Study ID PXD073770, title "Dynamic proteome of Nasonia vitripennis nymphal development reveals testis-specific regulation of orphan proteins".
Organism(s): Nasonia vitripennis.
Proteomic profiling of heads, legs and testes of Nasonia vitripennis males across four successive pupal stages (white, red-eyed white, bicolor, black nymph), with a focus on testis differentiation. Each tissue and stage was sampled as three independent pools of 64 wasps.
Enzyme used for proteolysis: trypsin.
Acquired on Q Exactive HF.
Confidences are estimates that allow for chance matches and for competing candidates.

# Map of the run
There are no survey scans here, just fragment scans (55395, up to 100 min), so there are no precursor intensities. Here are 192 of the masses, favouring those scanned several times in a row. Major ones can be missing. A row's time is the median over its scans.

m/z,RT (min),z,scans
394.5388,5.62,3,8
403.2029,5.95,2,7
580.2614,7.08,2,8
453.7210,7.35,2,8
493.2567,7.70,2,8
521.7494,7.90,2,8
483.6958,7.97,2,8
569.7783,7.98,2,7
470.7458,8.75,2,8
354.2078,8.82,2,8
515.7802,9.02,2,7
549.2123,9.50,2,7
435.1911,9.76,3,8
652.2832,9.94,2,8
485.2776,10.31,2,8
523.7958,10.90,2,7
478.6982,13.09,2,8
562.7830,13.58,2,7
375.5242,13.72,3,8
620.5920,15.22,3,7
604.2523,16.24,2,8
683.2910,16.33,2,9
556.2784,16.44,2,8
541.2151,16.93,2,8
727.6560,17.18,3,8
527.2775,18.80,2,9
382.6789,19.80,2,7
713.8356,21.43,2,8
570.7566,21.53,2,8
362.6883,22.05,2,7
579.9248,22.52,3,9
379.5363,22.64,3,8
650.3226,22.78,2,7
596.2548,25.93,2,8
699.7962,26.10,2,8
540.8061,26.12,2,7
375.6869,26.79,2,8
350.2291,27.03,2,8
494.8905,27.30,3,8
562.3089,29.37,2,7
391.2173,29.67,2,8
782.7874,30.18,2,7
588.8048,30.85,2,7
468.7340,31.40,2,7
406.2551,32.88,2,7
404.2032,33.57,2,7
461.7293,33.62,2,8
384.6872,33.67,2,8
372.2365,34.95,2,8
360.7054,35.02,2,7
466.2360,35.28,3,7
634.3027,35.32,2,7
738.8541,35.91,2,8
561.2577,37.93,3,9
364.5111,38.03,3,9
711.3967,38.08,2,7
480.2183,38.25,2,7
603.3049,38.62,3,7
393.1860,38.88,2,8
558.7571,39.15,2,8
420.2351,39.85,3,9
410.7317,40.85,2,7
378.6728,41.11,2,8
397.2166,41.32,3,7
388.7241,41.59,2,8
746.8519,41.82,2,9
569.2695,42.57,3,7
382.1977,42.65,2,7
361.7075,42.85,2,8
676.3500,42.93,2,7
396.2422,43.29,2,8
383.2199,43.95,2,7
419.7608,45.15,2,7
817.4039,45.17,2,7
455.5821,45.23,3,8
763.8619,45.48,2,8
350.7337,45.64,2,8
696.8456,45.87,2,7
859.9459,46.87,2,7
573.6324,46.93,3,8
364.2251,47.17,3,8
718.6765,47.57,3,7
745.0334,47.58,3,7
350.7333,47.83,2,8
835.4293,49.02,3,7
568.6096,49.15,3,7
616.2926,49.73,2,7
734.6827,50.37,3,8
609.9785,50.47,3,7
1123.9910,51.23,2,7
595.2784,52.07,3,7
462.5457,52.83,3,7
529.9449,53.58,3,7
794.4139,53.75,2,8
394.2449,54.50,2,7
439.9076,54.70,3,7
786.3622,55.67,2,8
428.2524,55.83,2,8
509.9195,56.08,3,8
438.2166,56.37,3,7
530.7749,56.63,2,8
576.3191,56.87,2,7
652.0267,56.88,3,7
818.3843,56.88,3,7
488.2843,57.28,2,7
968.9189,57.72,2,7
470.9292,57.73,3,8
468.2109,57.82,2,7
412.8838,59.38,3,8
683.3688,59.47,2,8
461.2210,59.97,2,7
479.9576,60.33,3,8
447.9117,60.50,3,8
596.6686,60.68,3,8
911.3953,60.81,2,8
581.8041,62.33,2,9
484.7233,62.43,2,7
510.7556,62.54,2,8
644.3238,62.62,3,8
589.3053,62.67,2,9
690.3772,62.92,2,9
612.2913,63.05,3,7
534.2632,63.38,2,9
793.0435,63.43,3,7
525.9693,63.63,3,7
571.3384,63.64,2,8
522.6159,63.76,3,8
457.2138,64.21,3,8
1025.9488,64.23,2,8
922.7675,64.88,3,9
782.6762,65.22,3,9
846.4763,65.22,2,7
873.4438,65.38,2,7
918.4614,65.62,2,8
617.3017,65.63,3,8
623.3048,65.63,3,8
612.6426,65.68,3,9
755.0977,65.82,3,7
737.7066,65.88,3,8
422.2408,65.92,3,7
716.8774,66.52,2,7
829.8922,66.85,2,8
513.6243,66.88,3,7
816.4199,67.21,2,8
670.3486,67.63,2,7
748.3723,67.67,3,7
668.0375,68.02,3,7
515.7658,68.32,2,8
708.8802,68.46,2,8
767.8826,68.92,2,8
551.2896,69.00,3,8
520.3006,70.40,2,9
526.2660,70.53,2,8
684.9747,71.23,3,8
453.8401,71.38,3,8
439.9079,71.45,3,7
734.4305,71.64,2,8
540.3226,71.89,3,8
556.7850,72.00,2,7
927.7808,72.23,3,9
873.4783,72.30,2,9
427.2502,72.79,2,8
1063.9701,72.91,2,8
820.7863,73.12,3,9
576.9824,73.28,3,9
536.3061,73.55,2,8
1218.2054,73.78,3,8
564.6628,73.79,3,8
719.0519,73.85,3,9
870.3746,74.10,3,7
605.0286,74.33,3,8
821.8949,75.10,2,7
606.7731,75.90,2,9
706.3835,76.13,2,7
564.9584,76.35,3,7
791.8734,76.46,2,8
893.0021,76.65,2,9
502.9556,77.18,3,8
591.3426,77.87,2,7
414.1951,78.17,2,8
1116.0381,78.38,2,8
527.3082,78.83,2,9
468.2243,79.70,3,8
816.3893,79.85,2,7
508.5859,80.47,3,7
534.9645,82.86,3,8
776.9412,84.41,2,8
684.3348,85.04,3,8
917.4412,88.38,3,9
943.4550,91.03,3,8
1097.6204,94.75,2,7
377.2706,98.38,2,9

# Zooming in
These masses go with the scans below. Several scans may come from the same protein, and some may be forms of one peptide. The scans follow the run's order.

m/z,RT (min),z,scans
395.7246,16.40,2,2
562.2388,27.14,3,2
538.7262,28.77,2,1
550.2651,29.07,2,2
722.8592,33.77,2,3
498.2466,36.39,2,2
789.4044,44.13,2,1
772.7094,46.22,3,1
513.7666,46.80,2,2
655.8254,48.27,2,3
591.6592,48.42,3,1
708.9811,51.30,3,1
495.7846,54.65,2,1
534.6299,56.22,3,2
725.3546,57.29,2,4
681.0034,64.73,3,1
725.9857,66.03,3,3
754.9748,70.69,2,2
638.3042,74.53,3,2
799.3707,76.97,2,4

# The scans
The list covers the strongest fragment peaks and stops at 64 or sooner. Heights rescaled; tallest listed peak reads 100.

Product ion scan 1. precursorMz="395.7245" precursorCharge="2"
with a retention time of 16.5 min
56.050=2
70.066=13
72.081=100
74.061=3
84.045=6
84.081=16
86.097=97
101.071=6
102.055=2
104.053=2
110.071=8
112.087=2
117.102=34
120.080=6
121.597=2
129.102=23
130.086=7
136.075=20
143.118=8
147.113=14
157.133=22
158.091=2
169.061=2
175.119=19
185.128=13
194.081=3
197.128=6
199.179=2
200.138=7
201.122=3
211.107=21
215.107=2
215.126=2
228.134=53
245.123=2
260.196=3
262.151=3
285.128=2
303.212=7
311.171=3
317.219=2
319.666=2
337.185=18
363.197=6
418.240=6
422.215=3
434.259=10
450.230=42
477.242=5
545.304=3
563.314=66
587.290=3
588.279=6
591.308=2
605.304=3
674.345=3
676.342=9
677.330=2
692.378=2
Marked peaks: 175.119 (y1+); 262.151 (y2+); 363.197 (y3+); 450.230 (y4+); 563.314 (y5+); 228.134 (b2+); 158.091 (y1-NH3+); 245.123 (y2-NH3+); 545.304 (y5-H2O+); 674.345 (y6-NH3+); 337.185 (y6-H2O++); 211.107 (b2-NH3+); 200.138 (a2+); 201.122 (internal IS); 72.081 (immonium V); 74.061 (immonium T); 84.045 (immonium Q-NH3); 86.097 (immonium L/I); 101.071 (immonium Q); 112.087 (immonium R-NH3)
Possible sequences:
* VQISTSR [confident, 98%]

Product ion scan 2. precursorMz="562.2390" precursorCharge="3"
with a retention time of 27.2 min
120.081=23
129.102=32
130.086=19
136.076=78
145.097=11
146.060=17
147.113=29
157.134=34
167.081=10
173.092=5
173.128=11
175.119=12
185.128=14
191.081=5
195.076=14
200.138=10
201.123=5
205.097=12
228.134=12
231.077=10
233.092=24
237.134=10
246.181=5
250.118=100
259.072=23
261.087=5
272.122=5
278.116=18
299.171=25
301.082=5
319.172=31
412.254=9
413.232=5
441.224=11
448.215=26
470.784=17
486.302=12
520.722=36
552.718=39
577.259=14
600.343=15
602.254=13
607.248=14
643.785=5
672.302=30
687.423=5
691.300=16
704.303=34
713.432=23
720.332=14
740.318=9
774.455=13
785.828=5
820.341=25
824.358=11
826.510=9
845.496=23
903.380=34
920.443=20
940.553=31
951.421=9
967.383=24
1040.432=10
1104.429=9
Marked peaks: 175.119 (y1+); 319.172 (y3+); 448.215 (y4+); 577.259 (y5+); 691.300 (y6+); 820.341 (y7+); 967.383 (y8+); 1104.429 (y9+); 552.718 (y9++); 602.254 (y10++); 704.303 (y12++); 785.828 (y13++); 278.116 (b2+); 903.380 (y8-CH4SO+); 520.722 (y9-CH4SO++); 672.302 (y12-CH4SO++); 261.087 (b2-NH3+); 250.118 (a2+); 441.224 (internal GFVH); 120.081 (immonium F); 136.076 (immonium Y)
Possible sequences:
* NYGFVHM(ox)ENEESGR [confident, 99%]

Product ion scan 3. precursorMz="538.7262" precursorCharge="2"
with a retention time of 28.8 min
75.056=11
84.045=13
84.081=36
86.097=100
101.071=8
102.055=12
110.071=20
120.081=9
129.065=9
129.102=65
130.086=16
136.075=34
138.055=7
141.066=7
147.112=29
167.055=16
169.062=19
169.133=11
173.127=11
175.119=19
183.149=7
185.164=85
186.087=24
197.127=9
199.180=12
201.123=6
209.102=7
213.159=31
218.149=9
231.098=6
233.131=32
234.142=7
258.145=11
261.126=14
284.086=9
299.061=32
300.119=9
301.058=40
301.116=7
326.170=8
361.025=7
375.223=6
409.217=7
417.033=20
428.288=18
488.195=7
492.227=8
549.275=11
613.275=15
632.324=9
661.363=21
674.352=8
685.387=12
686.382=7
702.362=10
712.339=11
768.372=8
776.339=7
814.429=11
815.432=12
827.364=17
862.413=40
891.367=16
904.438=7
Marked peaks: 175.119 (y1+); 409.217 (y3+); 613.275 (y5+); 776.339 (y6+); 891.367 (y7+); 186.087 (b2+); 301.116 (b3+); 549.275 (y5-CH4SO+); 712.339 (y6-CH4SO+); 827.364 (y7-CH4SO+); 169.062 (b2-NH3+); 284.086 (b3-NH3+); 84.045 (immonium Q-NH3); 101.071 (immonium Q); 120.081 (immonium F); 136.075 (immonium Y)
Possible sequences:
* GQDYGM(ox)FSR [fairly confident, 90%]

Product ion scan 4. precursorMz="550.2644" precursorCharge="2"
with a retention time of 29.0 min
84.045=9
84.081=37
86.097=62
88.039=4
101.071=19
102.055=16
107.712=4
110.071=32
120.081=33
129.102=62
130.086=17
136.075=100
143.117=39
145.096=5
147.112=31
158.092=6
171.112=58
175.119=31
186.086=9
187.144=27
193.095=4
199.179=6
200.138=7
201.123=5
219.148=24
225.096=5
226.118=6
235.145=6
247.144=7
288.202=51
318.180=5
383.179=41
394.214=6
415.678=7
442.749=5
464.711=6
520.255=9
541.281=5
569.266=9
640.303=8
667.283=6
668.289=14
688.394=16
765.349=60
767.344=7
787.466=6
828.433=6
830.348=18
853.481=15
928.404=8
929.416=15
Marked peaks: 147.112 (y1+); 520.255 (y5+); 667.283 (y6+); 830.348 (y7+); 415.678 (y7++); 929.416 (y8+); 171.112 (b2+); 129.102 (y1-H2O+); 130.086 (y1-NH3+); 143.117 (a2+); 84.081 (immonium K-NH3); 136.075 (immonium Y)
Possible sequences:
* VAVYM(ox)GC(cam)VGK [fairly confident, 90%]

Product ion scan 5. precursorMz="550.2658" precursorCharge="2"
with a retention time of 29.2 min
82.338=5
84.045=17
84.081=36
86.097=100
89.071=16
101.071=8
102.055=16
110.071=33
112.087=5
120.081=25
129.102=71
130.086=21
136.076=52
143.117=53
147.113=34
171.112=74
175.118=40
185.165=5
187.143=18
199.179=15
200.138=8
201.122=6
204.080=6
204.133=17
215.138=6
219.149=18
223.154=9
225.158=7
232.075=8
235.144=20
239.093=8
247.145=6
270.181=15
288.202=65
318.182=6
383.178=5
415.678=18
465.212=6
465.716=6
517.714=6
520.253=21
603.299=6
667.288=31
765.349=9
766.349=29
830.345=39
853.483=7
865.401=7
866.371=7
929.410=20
Same precursor as scan 4 and at about the same time. Recurring here: scan 4's b2+, y1+, y5+, y6+, y7+, y7++ and y8+.
Marked peaks: 147.113 (y1+); 204.133 (y2+); 520.253 (y5+); 667.288 (y6+); 830.345 (y7+); 415.678 (y7++); 929.410 (y8+); 465.212 (y8++); 171.112 (b2+); 270.181 (b3+); 129.102 (y1-H2O+); 130.086 (y1-NH3+); 766.349 (y7-CH4SO+); 143.117 (a2+); 84.081 (immonium K-NH3); 136.076 (immonium Y); 465.716 (y8++ isotope)
Possible sequences:
* VAVYM(ox)GC(cam)VGK [confident, 99%]

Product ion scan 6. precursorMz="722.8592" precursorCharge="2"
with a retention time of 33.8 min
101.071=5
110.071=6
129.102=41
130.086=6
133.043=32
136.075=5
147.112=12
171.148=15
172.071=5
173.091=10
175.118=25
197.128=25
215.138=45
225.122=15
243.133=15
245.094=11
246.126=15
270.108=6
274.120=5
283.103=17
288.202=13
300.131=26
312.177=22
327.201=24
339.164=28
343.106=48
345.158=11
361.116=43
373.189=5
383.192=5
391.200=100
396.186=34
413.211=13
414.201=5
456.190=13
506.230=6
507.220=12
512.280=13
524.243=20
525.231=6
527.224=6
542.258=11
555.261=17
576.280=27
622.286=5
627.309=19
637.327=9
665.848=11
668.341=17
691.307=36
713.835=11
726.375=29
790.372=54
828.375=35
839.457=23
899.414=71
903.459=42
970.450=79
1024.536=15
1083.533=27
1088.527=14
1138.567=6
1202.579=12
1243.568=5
Marked peaks: 147.112 (y1+); 391.200 (y3+); 576.280 (y5+); 691.307 (y6+); 790.372 (y7+); 903.459 (y8+); 1202.579 (y11+); 243.133 (b2+); 414.201 (b4+); 542.258 (b5+); 129.102 (y1-H2O+); 130.086 (y1-NH3+); 327.201 (y3-CH4SO+); 373.189 (y3-H2O+); 512.280 (y5-CH4SO+); 627.309 (y6-CH4SO+); 726.375 (y7-CH4SO+); 839.457 (y8-CH4SO+); 1024.536 (y10-CH4SO+); 225.122 (b2-H2O+); 339.164 (b3-H2O+); 396.186 (b4-H2O+); 524.243 (b5-H2O+); 525.231 (b5-NH3+); 637.327 (b6-H2O+); 215.138 (a2+); 300.131 (internal NGQ); 413.211 (internal LNGQ); 101.071 (immonium Q)
Possible sequences:
* ELNGQIVDGQPM(ox)K [confident, 99%]
Looks chimeric with: EAC(cam)LAAC(cam)LNEHR, 2+, precursor 722.33. Ions: 175.118 (y1+); 312.177 (y2+); 361.116 (b3+); 555.261 (y4+); 668.341 (y5+); 828.375 (y6+); 899.414 (y7+); 970.450 (y8+); 1083.533 (y9+); 1243.568 (y10+)

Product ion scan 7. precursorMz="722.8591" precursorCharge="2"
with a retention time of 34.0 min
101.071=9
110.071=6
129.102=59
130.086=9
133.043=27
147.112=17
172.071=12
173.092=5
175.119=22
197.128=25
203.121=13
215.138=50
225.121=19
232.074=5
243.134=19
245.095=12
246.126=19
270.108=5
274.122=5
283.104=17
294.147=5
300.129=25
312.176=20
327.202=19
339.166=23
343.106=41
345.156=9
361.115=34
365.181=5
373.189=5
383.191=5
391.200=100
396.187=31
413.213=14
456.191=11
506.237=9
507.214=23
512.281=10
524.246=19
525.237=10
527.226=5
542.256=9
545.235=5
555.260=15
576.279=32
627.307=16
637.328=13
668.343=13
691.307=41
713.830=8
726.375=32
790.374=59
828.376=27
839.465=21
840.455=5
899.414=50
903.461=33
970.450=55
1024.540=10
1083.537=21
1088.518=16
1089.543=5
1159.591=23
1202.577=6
Same precursor as scan 6 and at about the same time. Recurring here: scan 6's b5+, y1+, y3+, y5+, y6+, y7+, y8+ and y11+.
Marked peaks: 147.112 (y1+); 294.147 (y2+); 391.200 (y3+); 576.279 (y5+); 691.307 (y6+); 790.374 (y7+); 903.461 (y8+); 1202.577 (y11+); 243.134 (b2+); 542.256 (b5+); 129.102 (y1-H2O+); 130.086 (y1-NH3+); 327.202 (y3-CH4SO+); 373.189 (y3-H2O+); 512.281 (y5-CH4SO+); 627.307 (y6-CH4SO+); 726.375 (y7-CH4SO+); 839.465 (y8-CH4SO+); 1024.540 (y10-CH4SO+); 225.121 (b2-H2O+); 339.166 (b3-H2O+); 396.187 (b4-H2O+); 524.246 (b5-H2O+); 637.328 (b6-H2O+); 215.138 (a2+); 300.129 (internal NGQ); 413.213 (internal LNGQ); 101.071 (immonium Q)
Possible sequences:
* ELNGQIVDGQPM(ox)K [confident, 99%]
Looks chimeric with: EAC(cam)LAAC(cam)LNEHR, 2+, precursor 722.33. Ions: 175.119 (y1+); 312.176 (y2+); 361.115 (b3+); 545.235 (b5+); 555.260 (y4+); 668.343 (y5+); 828.376 (y6+); 899.414 (y7+); 970.450 (y8+); 1083.537 (y9+)

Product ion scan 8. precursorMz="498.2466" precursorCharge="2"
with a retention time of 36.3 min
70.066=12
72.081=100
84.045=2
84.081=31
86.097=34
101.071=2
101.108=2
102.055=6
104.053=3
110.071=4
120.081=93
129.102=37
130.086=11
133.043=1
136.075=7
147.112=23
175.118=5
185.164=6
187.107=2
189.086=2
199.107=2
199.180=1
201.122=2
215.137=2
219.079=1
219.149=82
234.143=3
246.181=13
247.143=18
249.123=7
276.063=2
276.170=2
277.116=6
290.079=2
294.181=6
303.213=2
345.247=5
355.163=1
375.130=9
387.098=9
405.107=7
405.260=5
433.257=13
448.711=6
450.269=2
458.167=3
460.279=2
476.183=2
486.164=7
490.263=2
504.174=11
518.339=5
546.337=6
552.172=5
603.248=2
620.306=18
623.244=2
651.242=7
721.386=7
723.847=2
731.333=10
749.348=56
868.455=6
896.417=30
Marked peaks: 147.112 (y1+); 246.181 (y2+); 345.247 (y3+); 460.279 (y4+); 620.306 (y5+); 749.348 (y6+); 896.417 (y7+); 448.711 (y7++); 247.143 (b2+); 651.242 (b5+); 129.102 (y1-H2O+); 130.086 (y1-NH3+); 731.333 (y6-H2O+); 219.149 (a2+); 623.244 (a5+); 249.123 (internal FE-CO); 276.063 (internal C(cam)D); 277.116 (internal FE); 290.079 (internal EC(cam)); 375.130 (internal C(cam)DV); 387.098 (internal EC(cam)D-H2O); 405.107 (internal EC(cam)D); 504.174 (internal EC(cam)DV); 552.172 (internal FEC(cam)D); 72.081 (immonium V); 84.045 (immonium E-H2O); 84.081 (immonium K-NH3); 101.108 (immonium K); 102.055 (immonium E); 120.081 (immonium F); 133.043 (immonium C(cam))
Possible sequences:
* VFEC(cam)DVVK [confident, 99%]

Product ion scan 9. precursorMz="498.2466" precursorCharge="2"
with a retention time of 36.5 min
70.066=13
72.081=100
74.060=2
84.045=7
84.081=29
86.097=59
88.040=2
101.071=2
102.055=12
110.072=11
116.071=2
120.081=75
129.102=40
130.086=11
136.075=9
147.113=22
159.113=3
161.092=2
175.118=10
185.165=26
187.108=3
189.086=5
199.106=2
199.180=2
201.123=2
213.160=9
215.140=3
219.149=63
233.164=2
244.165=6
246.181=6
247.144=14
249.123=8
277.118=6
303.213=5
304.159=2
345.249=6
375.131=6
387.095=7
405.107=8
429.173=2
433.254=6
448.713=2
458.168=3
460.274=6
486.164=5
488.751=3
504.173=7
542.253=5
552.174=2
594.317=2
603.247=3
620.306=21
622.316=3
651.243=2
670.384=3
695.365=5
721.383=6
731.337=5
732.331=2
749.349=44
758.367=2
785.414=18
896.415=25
Same precursor as scan 8 and at about the same time. Recurring here: scan 8's y1+, y2+, y3+, y4+, y5+, y6+, y7+ and y7++.
Marked peaks: 147.113 (y1+); 246.181 (y2+); 345.249 (y3+); 460.274 (y4+); 620.306 (y5+); 749.349 (y6+); 896.415 (y7+); 448.713 (y7++); 247.144 (b2+); 651.243 (b5+); 129.102 (y1-H2O+); 130.086 (y1-NH3+); 731.337 (y6-H2O+); 219.149 (a2+); 249.123 (internal FE-CO); 277.118 (internal FE); 375.131 (internal C(cam)DV); 387.095 (internal EC(cam)D-H2O); 405.107 (internal EC(cam)D); 504.173 (internal EC(cam)DV); 552.174 (internal FEC(cam)D); 72.081 (immonium V); 84.045 (immonium E-H2O); 84.081 (immonium K-NH3); 88.040 (immonium D); 102.055 (immonium E); 120.081 (immonium F)
Possible sequences:
* VFEC(cam)DVVK [confident, 99%]

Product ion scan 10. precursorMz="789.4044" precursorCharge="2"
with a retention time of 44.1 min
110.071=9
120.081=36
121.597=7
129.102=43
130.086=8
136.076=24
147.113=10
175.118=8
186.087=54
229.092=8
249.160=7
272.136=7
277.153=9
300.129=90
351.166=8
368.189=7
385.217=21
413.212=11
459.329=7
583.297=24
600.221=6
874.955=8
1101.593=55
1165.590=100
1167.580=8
Marked peaks: 147.113 (y1+); 459.329 (y4+); 1165.590 (y10+); 583.297 (y10++); 186.087 (b2+); 300.129 (b3+); 413.212 (b4+); 129.102 (y1-H2O+); 130.086 (y1-NH3+); 1101.593 (y10-CH4SO+); 272.136 (a3+); 385.217 (a4+); 229.092 (internal NN); 120.081 (immonium F)
Possible sequences:
* ANNIPFM(ox)DAEALKK [fairly confident, 90%]

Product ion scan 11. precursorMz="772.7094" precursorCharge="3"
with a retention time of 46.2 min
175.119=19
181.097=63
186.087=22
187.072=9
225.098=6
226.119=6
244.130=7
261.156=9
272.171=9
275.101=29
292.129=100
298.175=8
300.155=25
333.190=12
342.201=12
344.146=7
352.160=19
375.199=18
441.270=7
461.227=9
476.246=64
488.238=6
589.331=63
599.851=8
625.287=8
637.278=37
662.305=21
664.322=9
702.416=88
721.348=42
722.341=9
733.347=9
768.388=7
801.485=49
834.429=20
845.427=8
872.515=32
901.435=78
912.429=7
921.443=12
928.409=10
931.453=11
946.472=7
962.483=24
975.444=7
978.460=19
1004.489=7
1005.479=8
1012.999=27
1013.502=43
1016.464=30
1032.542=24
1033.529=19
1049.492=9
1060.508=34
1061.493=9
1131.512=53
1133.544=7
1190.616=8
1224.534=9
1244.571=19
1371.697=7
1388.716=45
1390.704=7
Marked peaks: 261.156 (y3+); 375.199 (y4+); 476.246 (y5+); 589.331 (y6+); 702.416 (y7+); 801.485 (y8+); 872.515 (y9+); 1032.542 (y10+); 1190.616 (y12+); 1388.716 (y14+); 931.453 (y18++); 1012.999 (y19++); 292.129 (b2+); 928.409 (b7+); 244.130 (y3-NH3+); 1371.697 (y14-NH3+); 1004.489 (y19-NH3++); 275.101 (b2-NH3+); 912.429 (b16-NH3++); 1013.502 (y19++ isotope)
Possible sequences:
* YQYTDKEPTGTC(cam)AVLITNGGK [confident, 99%]

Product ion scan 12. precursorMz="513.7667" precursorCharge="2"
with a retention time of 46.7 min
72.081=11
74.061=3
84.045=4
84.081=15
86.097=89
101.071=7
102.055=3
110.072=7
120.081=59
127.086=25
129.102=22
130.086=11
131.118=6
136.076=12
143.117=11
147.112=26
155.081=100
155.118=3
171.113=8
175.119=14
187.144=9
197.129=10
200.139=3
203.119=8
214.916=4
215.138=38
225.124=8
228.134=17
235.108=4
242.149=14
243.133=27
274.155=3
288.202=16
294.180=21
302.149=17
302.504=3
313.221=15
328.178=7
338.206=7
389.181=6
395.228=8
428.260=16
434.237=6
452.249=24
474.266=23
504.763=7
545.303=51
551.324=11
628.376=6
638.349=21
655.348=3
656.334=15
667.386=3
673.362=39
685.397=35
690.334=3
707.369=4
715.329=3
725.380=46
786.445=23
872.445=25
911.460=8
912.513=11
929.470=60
Marked peaks: 147.112 (y1+); 294.180 (y2+); 395.228 (y3+); 452.249 (y4+); 638.349 (y6+); 725.380 (y7+); 872.445 (y8+); 929.470 (y9+); 155.081 (b2+); 302.149 (b3+); 389.181 (b4+); 129.102 (y1-H2O+); 130.086 (y1-NH3+); 434.237 (y4-H2O+); 707.369 (y7-H2O+); 911.460 (y9-H2O+); 127.086 (a2+); 274.155 (a3+); 504.763 (precursor-H2O++); 235.108 (internal FS); 72.081 (immonium V); 74.061 (immonium T); 84.081 (immonium K-NH3); 120.081 (immonium F)
Possible sequences:
* PGFSSVGTFK [confident, 99%]

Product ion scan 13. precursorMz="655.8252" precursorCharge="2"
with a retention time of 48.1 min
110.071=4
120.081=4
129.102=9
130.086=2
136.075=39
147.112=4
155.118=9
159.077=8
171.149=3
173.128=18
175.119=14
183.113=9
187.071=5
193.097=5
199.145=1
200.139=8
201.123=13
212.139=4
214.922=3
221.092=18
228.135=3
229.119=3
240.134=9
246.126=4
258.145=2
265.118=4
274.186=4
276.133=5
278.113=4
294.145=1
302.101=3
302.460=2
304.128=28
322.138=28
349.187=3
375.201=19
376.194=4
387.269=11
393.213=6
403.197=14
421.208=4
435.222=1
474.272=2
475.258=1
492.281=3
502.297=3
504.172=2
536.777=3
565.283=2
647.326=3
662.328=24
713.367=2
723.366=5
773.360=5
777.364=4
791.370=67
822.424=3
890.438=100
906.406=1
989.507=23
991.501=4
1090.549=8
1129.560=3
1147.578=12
Marked peaks: 175.119 (y1+); 274.186 (y2+); 387.269 (y3+); 502.297 (y4+); 662.328 (y5+); 791.370 (y6+); 890.438 (y7+); 989.507 (y8+); 1090.549 (y9+); 1147.578 (y10+); 221.092 (b2+); 322.138 (b3+); 421.208 (b4+); 773.360 (y6-H2O+); 536.777 (y9-H2O++); 1129.560 (y10-H2O+); 565.283 (y10-H2O++); 304.128 (b3-H2O+); 403.197 (b4-H2O+); 193.097 (a2+); 294.145 (a3+); 393.213 (a4+); 159.077 (internal GT); 171.149 (internal VV-CO); 173.128 (internal TV-CO); 183.113 (internal TV-H2O); 199.145 (internal VV); 201.123 (internal TV); 229.119 (internal VE); 240.134 (internal GTV-H2O); 258.145 (internal GTV); 504.172 (internal VEC(cam)D); 136.075 (immonium Y)
Possible sequences:
* YGTVVEC(cam)DIVR [confident, 99%]

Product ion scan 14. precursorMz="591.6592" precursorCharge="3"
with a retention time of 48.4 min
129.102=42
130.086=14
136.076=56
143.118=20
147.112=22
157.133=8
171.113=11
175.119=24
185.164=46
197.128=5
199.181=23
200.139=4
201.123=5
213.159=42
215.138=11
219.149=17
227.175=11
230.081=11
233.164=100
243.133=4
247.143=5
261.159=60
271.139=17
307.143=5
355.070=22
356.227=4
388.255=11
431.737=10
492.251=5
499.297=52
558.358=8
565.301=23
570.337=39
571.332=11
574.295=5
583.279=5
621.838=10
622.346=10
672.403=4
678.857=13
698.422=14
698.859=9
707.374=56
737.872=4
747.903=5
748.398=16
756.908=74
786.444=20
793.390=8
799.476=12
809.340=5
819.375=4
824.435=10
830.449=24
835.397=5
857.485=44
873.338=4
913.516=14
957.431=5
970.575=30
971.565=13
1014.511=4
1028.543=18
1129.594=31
Marked peaks: 175.119 (y1+); 499.297 (y4+); 570.337 (y5+); 698.422 (y6+); 799.476 (y7+); 913.516 (y8+); 1028.543 (y9+); 1129.594 (y10+); 565.301 (y10++); 621.838 (y11++); 678.857 (y12++); 707.374 (y13++); 756.908 (y14++); 830.449 (y15++); 261.159 (b2+); 698.859 (y13-NH3++); 747.903 (y14-H2O++); 748.398 (y14-NH3++); 233.164 (a2+); 197.128 (internal LT-H2O); 200.139 (internal KA); 215.138 (internal LT); 219.149 (internal FV-CO); 247.143 (internal FV); 271.139 (internal VGN)
Possible sequences:
* IFVGNLTDNTKAPQVR [confident, 99%]

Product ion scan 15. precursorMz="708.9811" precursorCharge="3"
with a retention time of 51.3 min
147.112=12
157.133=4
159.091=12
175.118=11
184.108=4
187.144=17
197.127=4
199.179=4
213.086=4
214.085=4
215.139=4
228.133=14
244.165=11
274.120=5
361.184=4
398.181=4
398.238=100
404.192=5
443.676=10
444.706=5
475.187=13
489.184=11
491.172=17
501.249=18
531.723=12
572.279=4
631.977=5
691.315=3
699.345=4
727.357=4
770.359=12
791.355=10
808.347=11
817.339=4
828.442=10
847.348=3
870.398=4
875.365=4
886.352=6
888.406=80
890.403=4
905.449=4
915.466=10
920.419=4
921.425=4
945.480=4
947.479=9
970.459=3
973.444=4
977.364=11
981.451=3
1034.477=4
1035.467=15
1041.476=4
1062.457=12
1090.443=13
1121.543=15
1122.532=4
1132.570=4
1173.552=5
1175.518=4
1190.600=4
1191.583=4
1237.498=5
Marked peaks: 147.112 (y1+); 244.165 (y2+); 398.238 (y4+); 791.355 (y7+); 888.406 (y8+); 444.706 (y8++); 1035.467 (y9+); 274.120 (b2+); 977.364 (b8+); 489.184 (b8++); 1090.443 (b9+); 870.398 (y8-H2O+); 213.086 (internal DP); 491.172 (internal PYDD)
Possible sequences:
* IC(cam)ASHTM(ox)C(cam)LFPYDDPGPK [confident, 99%]

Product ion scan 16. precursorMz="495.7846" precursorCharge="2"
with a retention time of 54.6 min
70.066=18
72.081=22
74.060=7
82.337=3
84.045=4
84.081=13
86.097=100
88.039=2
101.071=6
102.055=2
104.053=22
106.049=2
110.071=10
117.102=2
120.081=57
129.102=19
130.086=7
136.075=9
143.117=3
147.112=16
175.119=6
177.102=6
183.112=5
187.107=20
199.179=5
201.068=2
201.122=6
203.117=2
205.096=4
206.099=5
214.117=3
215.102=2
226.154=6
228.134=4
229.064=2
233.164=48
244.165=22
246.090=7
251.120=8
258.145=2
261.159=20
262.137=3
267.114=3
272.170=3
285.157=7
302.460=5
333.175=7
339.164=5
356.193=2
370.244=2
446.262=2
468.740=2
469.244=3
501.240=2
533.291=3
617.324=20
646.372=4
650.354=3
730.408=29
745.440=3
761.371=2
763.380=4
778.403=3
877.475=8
Marked peaks: 147.112 (y1+); 262.137 (y2+); 333.175 (y3+); 446.262 (y4+); 617.324 (y6+); 730.408 (y7+); 877.475 (y8+); 261.159 (b2+); 129.102 (y1-H2O+); 130.086 (y1-NH3+); 233.164 (a2+); 228.134 (internal NL); 285.157 (internal IGN); 356.193 (internal GNLA); 84.081 (immonium K-NH3); 86.097 (immonium L/I); 88.039 (immonium D); 120.081 (immonium F)
Possible sequences:
* IFIGNLADK [confident, 99%]

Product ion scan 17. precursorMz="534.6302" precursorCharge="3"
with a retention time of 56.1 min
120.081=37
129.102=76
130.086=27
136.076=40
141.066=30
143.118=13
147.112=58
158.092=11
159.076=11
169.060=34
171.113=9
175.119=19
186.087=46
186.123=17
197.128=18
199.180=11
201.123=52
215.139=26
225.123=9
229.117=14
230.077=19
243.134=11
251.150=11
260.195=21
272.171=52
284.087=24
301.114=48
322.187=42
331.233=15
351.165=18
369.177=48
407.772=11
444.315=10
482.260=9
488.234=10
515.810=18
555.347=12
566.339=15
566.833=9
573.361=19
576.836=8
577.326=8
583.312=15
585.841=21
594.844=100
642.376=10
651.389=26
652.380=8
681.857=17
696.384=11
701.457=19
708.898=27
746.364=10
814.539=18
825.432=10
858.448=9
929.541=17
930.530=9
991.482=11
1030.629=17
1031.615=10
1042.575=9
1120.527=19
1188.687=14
Marked peaks: 147.112 (y1+); 260.195 (y2+); 331.233 (y3+); 444.315 (y4+); 573.361 (y5+); 701.457 (y6+); 814.539 (y7+); 407.772 (y7++); 1030.629 (y9+); 515.810 (y9++); 566.339 (y10++); 1188.687 (y11+); 594.844 (y11++); 651.389 (y12++); 708.898 (y13++); 186.087 (b2+); 301.114 (b3+); 129.102 (y1-H2O+); 130.086 (y1-NH3+); 555.347 (y5-H2O+); 585.841 (y11-H2O++); 642.376 (y12-H2O++); 169.060 (b2-NH3+); 284.087 (b3-NH3+); 158.092 (a2+); 141.066 (internal GT-H2O); 143.118 (internal LG-CO); 159.076 (internal GT); 171.113 (internal LG); 201.123 (internal DL-CO); 215.139 (internal EI-CO); 225.123 (internal EI-H2O); 229.117 (internal DL); 230.077 (internal ND); 243.134 (internal EI)
Possible sequences:
* ANDLGTTDLKEIALK [confident, 99%]

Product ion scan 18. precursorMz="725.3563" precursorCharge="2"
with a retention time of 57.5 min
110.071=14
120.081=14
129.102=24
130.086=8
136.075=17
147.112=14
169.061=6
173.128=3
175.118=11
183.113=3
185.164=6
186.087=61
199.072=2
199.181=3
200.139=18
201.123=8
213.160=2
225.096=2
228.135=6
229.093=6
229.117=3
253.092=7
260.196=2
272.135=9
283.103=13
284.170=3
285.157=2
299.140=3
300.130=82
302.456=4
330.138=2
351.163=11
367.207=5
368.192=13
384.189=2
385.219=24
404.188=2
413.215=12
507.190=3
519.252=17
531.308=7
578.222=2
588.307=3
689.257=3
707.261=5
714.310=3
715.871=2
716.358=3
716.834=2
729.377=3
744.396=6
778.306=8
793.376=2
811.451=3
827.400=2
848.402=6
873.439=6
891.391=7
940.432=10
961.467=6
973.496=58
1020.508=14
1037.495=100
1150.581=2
Relative to scan 10, this peptide measures about 128.10 Da lighter. Recurring here: that scan's b2+, b3+, b4+ and y1+. Shifted by that mass, divided by the ion's charge: scan 10's y10+ to 1037.495 (y9+ here), y10++ to 519.252 (y9++ here).
Marked peaks: 147.112 (y1+); 260.196 (y2+); 531.308 (y5+); 793.376 (y7+); 940.432 (y8+); 1037.495 (y9+); 519.252 (y9++); 1150.581 (y10+); 186.087 (b2+); 300.130 (b3+); 413.215 (b4+); 129.102 (y1-H2O+); 130.086 (y1-NH3+); 729.377 (y7-CH4SO+); 973.496 (y9-CH4SO+); 169.061 (b2-NH3+); 283.103 (b3-NH3+); 272.135 (a3+); 385.219 (a4+); 716.834 (precursor-NH3++); 200.139 (internal NI-CO); 228.135 (internal NI); 229.093 (internal NN); 507.190 (internal PFM(ox)D); 578.222 (internal PFM(ox)DA); 120.081 (immonium F)
Possible sequences:
* ANNIPFM(ox)DAEALK [confident, 99%]

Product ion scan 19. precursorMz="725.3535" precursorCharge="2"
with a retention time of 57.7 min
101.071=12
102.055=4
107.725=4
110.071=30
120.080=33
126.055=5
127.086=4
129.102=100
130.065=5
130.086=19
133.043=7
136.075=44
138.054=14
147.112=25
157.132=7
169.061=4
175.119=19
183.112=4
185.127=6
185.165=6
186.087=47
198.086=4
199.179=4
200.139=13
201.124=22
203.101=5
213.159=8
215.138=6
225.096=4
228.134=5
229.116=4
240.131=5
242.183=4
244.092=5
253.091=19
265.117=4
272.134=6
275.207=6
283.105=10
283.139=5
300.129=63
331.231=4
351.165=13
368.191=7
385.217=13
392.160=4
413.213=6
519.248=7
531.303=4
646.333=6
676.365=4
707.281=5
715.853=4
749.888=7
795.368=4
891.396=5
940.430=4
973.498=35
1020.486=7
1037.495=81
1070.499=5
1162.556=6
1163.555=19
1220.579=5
The same precursor as scan 18 and at about the same time. Recurring here: scan 18's b2+, b3+, b4+, y1+, y8+, y9+ and y9++.
Marked peaks: 147.112 (y1+); 331.231 (y3+); 646.333 (y6+); 940.430 (y8+); 1037.495 (y9+); 519.248 (y9++); 186.087 (b2+); 300.129 (b3+); 413.213 (b4+); 129.102 (y1-H2O+); 130.086 (y1-NH3+); 242.183 (y2-H2O+); 973.498 (y9-CH4SO+); 1020.486 (y9-NH3+); 169.061 (b2-NH3+); 283.105 (b3-NH3+); 272.134 (a3+); 385.217 (a4+); 392.160 (internal PFM(ox)); 102.055 (immonium E); 120.080 (immonium F)
Possible sequences:
* ANNIPFM(ox)DAEALK [confident, 99%]

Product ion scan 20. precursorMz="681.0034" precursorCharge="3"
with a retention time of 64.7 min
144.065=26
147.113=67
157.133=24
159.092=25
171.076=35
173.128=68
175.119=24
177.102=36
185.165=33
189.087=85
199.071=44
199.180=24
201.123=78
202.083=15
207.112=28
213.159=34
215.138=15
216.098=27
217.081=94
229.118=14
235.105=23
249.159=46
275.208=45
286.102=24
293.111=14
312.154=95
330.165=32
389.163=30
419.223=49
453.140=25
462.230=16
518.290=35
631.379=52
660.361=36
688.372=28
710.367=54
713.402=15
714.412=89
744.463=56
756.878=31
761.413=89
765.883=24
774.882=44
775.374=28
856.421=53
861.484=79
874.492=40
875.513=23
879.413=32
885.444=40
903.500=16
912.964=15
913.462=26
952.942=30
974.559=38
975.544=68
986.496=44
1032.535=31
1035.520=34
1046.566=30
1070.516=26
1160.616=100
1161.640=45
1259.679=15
Marked peaks: 147.113 (y1+); 275.208 (y2+); 660.361 (y6+); 761.413 (y7+); 874.492 (y8+); 975.544 (y9+); 1046.566 (y10+); 1160.616 (y11+); 1259.679 (y12+); 710.367 (y13++); 774.882 (y14++); 856.421 (y15++); 912.964 (y16++); 217.081 (b2+); 330.165 (b3+); 765.883 (y14-H2O++); 199.071 (b2-H2O+); 312.154 (b3-H2O+); 189.087 (a2+); 215.138 (internal TL); 293.111 (internal YE); 453.140 (internal YEC(cam)); 913.462 (y16++ isotope)
Possible sequences:
* DTLYEC(cam)VNATITGAQEKK [confident, 99%]

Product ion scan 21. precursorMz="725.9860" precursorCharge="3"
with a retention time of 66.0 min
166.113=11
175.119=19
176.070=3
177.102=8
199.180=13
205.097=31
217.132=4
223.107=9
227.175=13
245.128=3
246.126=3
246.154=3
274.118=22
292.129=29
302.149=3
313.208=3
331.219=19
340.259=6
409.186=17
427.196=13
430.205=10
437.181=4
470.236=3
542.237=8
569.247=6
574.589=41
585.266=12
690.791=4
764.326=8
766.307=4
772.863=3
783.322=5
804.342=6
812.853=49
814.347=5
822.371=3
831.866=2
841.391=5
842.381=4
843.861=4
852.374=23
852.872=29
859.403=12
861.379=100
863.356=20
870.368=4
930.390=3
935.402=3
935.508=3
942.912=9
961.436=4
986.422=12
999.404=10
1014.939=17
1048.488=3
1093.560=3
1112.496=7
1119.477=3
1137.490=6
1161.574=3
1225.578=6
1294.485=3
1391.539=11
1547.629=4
Marked peaks: 175.119 (y1+); 331.219 (y2+); 166.113 (y2++); 859.403 (y6+); 430.205 (y6++); 1137.490 (y8+); 569.247 (y8++); 690.791 (y10++); 764.326 (y11++); 812.853 (y12++); 861.379 (y13++); 942.912 (y14++); 986.422 (y15++); 1014.939 (y16++); 205.097 (b2+); 292.129 (b3+); 313.208 (y2-H2O+); 841.391 (y6-H2O+); 842.381 (y6-NH3+); 1119.477 (y8-H2O+); 804.342 (y12-NH3++); 852.374 (y13-H2O++); 852.872 (y13-NH3++); 274.118 (b3-H2O+); 437.181 (b4-H2O+); 177.102 (a2+); 217.132 (internal PF-CO); 245.128 (internal PF); 470.236 (internal PPFQ); 585.266 (internal PPFQD); 766.307 (internal PFQDYD)
Possible sequences:
* FGSYPPFQDYDSYYDRR [confident, 99%]

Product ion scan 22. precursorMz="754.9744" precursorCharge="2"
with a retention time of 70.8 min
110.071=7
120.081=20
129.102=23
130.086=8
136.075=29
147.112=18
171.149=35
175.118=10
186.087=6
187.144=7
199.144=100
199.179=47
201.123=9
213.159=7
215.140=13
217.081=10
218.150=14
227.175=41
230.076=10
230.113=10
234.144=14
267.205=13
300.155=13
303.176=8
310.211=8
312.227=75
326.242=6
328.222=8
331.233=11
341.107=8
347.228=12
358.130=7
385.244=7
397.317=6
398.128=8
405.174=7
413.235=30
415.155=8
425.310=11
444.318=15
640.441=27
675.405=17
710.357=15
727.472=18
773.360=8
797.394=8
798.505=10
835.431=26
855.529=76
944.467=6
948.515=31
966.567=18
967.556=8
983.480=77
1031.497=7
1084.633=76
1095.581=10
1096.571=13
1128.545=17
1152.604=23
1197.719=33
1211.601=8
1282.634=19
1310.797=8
Marked peaks: 147.112 (y1+); 218.150 (y2+); 331.233 (y3+); 444.318 (y4+); 640.441 (y6+); 727.472 (y7+); 798.505 (y8+); 855.529 (y9+); 1084.633 (y11+); 1197.719 (y12+); 1310.797 (y13+); 199.144 (b2+); 312.227 (b3+); 425.310 (b4+); 966.567 (b10+); 129.102 (y1-H2O+); 130.086 (y1-NH3+); 201.123 (y2-NH3+); 171.149 (a2+); 397.317 (a4+); 186.087 (internal QG); 187.144 (internal IT-CO); 213.159 (internal VI); 215.140 (internal IT); 230.113 (internal TQ); 310.211 (internal PVL); 326.242 (internal VII); 328.222 (internal IIT)
Possible sequences:
* VVIITQGASPVLLAK [confident, 99%]
Looks chimeric with: IIADIPIYGQSYR, 2+, precursor 754.91. Ions: 175.118 (y1+); 227.175 (b2+); 773.360 (y6+); 1096.571 (y9+); 1211.601 (y10+); 1282.634 (y11+)

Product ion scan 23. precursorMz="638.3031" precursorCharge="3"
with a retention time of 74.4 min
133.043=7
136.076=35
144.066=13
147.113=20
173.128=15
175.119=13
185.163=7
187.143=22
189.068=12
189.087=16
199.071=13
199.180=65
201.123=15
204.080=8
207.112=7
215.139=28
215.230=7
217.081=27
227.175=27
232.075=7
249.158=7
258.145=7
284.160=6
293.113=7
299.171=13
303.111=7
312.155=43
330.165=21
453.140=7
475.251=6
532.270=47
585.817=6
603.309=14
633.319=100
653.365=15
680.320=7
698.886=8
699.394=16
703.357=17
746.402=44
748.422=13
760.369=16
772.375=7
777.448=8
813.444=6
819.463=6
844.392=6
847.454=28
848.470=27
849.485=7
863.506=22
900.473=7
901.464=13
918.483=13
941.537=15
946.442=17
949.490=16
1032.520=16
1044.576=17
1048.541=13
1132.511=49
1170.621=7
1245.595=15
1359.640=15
Against scan 20, this peptide measures about 128.10 Da lighter. The peaks in common include that scan's b2+, b3+ and y1+. Shifted by that mass: that scan's y6+ to 532.270 (y5+ here), y7+ to 633.319 (y6+ here), y8+ to 746.402 (y7+ here), y9+ to 847.454 (y8+ here), y10+ to 918.483 (y9+ here).
Marked peaks: 147.113 (y1+); 475.251 (y4+); 532.270 (y5+); 633.319 (y6+); 746.402 (y7+); 847.454 (y8+); 918.483 (y9+); 217.081 (b2+); 330.165 (b3+); 258.145 (y2-H2O+); 900.473 (y9-H2O+); 901.464 (y9-NH3+); 199.071 (b2-H2O+); 312.155 (b3-H2O+); 189.087 (a2+); 187.143 (internal TL-CO); 215.139 (internal TL); 293.113 (internal YE); 453.140 (internal YEC(cam)); 133.043 (immonium C(cam)); 136.076 (immonium Y)
Possible sequences:
* DTLYEC(cam)VNATITGAQEK [confident, 99%]

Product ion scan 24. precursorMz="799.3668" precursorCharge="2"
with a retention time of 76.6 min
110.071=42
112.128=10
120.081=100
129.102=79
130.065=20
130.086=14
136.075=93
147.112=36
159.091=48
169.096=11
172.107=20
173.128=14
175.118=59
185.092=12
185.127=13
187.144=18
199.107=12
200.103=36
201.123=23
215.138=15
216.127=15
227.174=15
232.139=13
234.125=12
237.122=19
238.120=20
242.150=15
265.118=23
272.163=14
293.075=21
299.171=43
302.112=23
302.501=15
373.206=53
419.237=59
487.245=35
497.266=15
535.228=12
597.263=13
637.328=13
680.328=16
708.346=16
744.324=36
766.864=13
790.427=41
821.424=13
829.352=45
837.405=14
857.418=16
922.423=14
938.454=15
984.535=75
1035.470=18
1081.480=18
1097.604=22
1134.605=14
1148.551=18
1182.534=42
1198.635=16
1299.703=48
Marked peaks: nothing assigned
Possible sequences: not identified

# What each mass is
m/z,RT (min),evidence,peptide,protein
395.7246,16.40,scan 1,VQISTSR,adenosine kinase (A0A7M7QQM6)
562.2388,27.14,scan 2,NYGFVHM(ox)ENEESGR,adenosine kinase (A0A7M7QQM6)
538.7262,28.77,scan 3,GQDYGM(ox)FSR,adenosine kinase (A0A7M7QQM6)
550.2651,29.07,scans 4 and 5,VAVYM(ox)GC(cam)VGK,adenosine kinase (A0A7M7QQM6)
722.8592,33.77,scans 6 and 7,ELNGQIVDGQPM(ox)K,adenosine kinase (A0A7M7QQM6)
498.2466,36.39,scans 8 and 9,VFEC(cam)DVVK,adenosine kinase (A0A7M7QQM6)
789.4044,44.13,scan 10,ANNIPFM(ox)DAEALKK,Large ribosomal subunit protein uL1 (A0A7M7GFF0)
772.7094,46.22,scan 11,YQYTDKEPTGTC(cam)AVLITNGGK,adenosine kinase (A0A7M7QQM6)
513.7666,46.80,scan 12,PGFSSVGTFK,adenosine kinase (A0A7M7QQM6)
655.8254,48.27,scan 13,YGTVVEC(cam)DIVR,adenosine kinase (A0A7M7QQM6)
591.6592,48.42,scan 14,IFVGNLTDNTKAPQVR,adenosine kinase (A0A7M7QQM6)
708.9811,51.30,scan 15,IC(cam)ASHTM(ox)C(cam)LFPYDDPGPK,SCP domain-containing protein (A0A7M7IMG2)
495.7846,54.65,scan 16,IFIGNLADK,adenosine kinase (A0A7M7QQM6)
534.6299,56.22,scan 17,ANDLGTTDLKEIALK,adenosine kinase (A0A7M7QQM6)
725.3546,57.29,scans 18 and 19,ANNIPFM(ox)DAEALK,Large ribosomal subunit protein uL1 (A0A7M7GFF0)
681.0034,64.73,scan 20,DTLYEC(cam)VNATITGAQEKK,Large ribosomal subunit protein uL1 (A0A7M7GFF0)
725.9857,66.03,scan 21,FGSYPPFQDYDSYYDRR,adenosine kinase (A0A7M7QQM6)
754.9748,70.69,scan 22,VVIITQGASPVLLAK,adenosine kinase (A0A7M7QQM6)
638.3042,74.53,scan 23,DTLYEC(cam)VNATITGAQEK,Large ribosomal subunit protein uL1 (A0A7M7GFF0)
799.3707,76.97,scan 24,unknown,-

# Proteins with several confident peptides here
- Scans 1, 2, 3, 4, 5, 6, 7, 8, 9, 11, 12, 13, 14, 16, 17, 21 and 22: 14 peptides of adenosine kinase (A0A7M7QQM6). These scans cover residues 2-20, 36-57, 91-106, 112-122, 141-160, 229-245, 279-287, 377-386, 406-426, 526-540 and 554-568 of its 639 residues.
- Scans 10, 18, 19, 20 and 23: 4 peptides of Large ribosomal subunit protein uL1 (100115429, A0A7M7GFF0). These scans cover residues 8-25 and 79-92 of its 217 residues.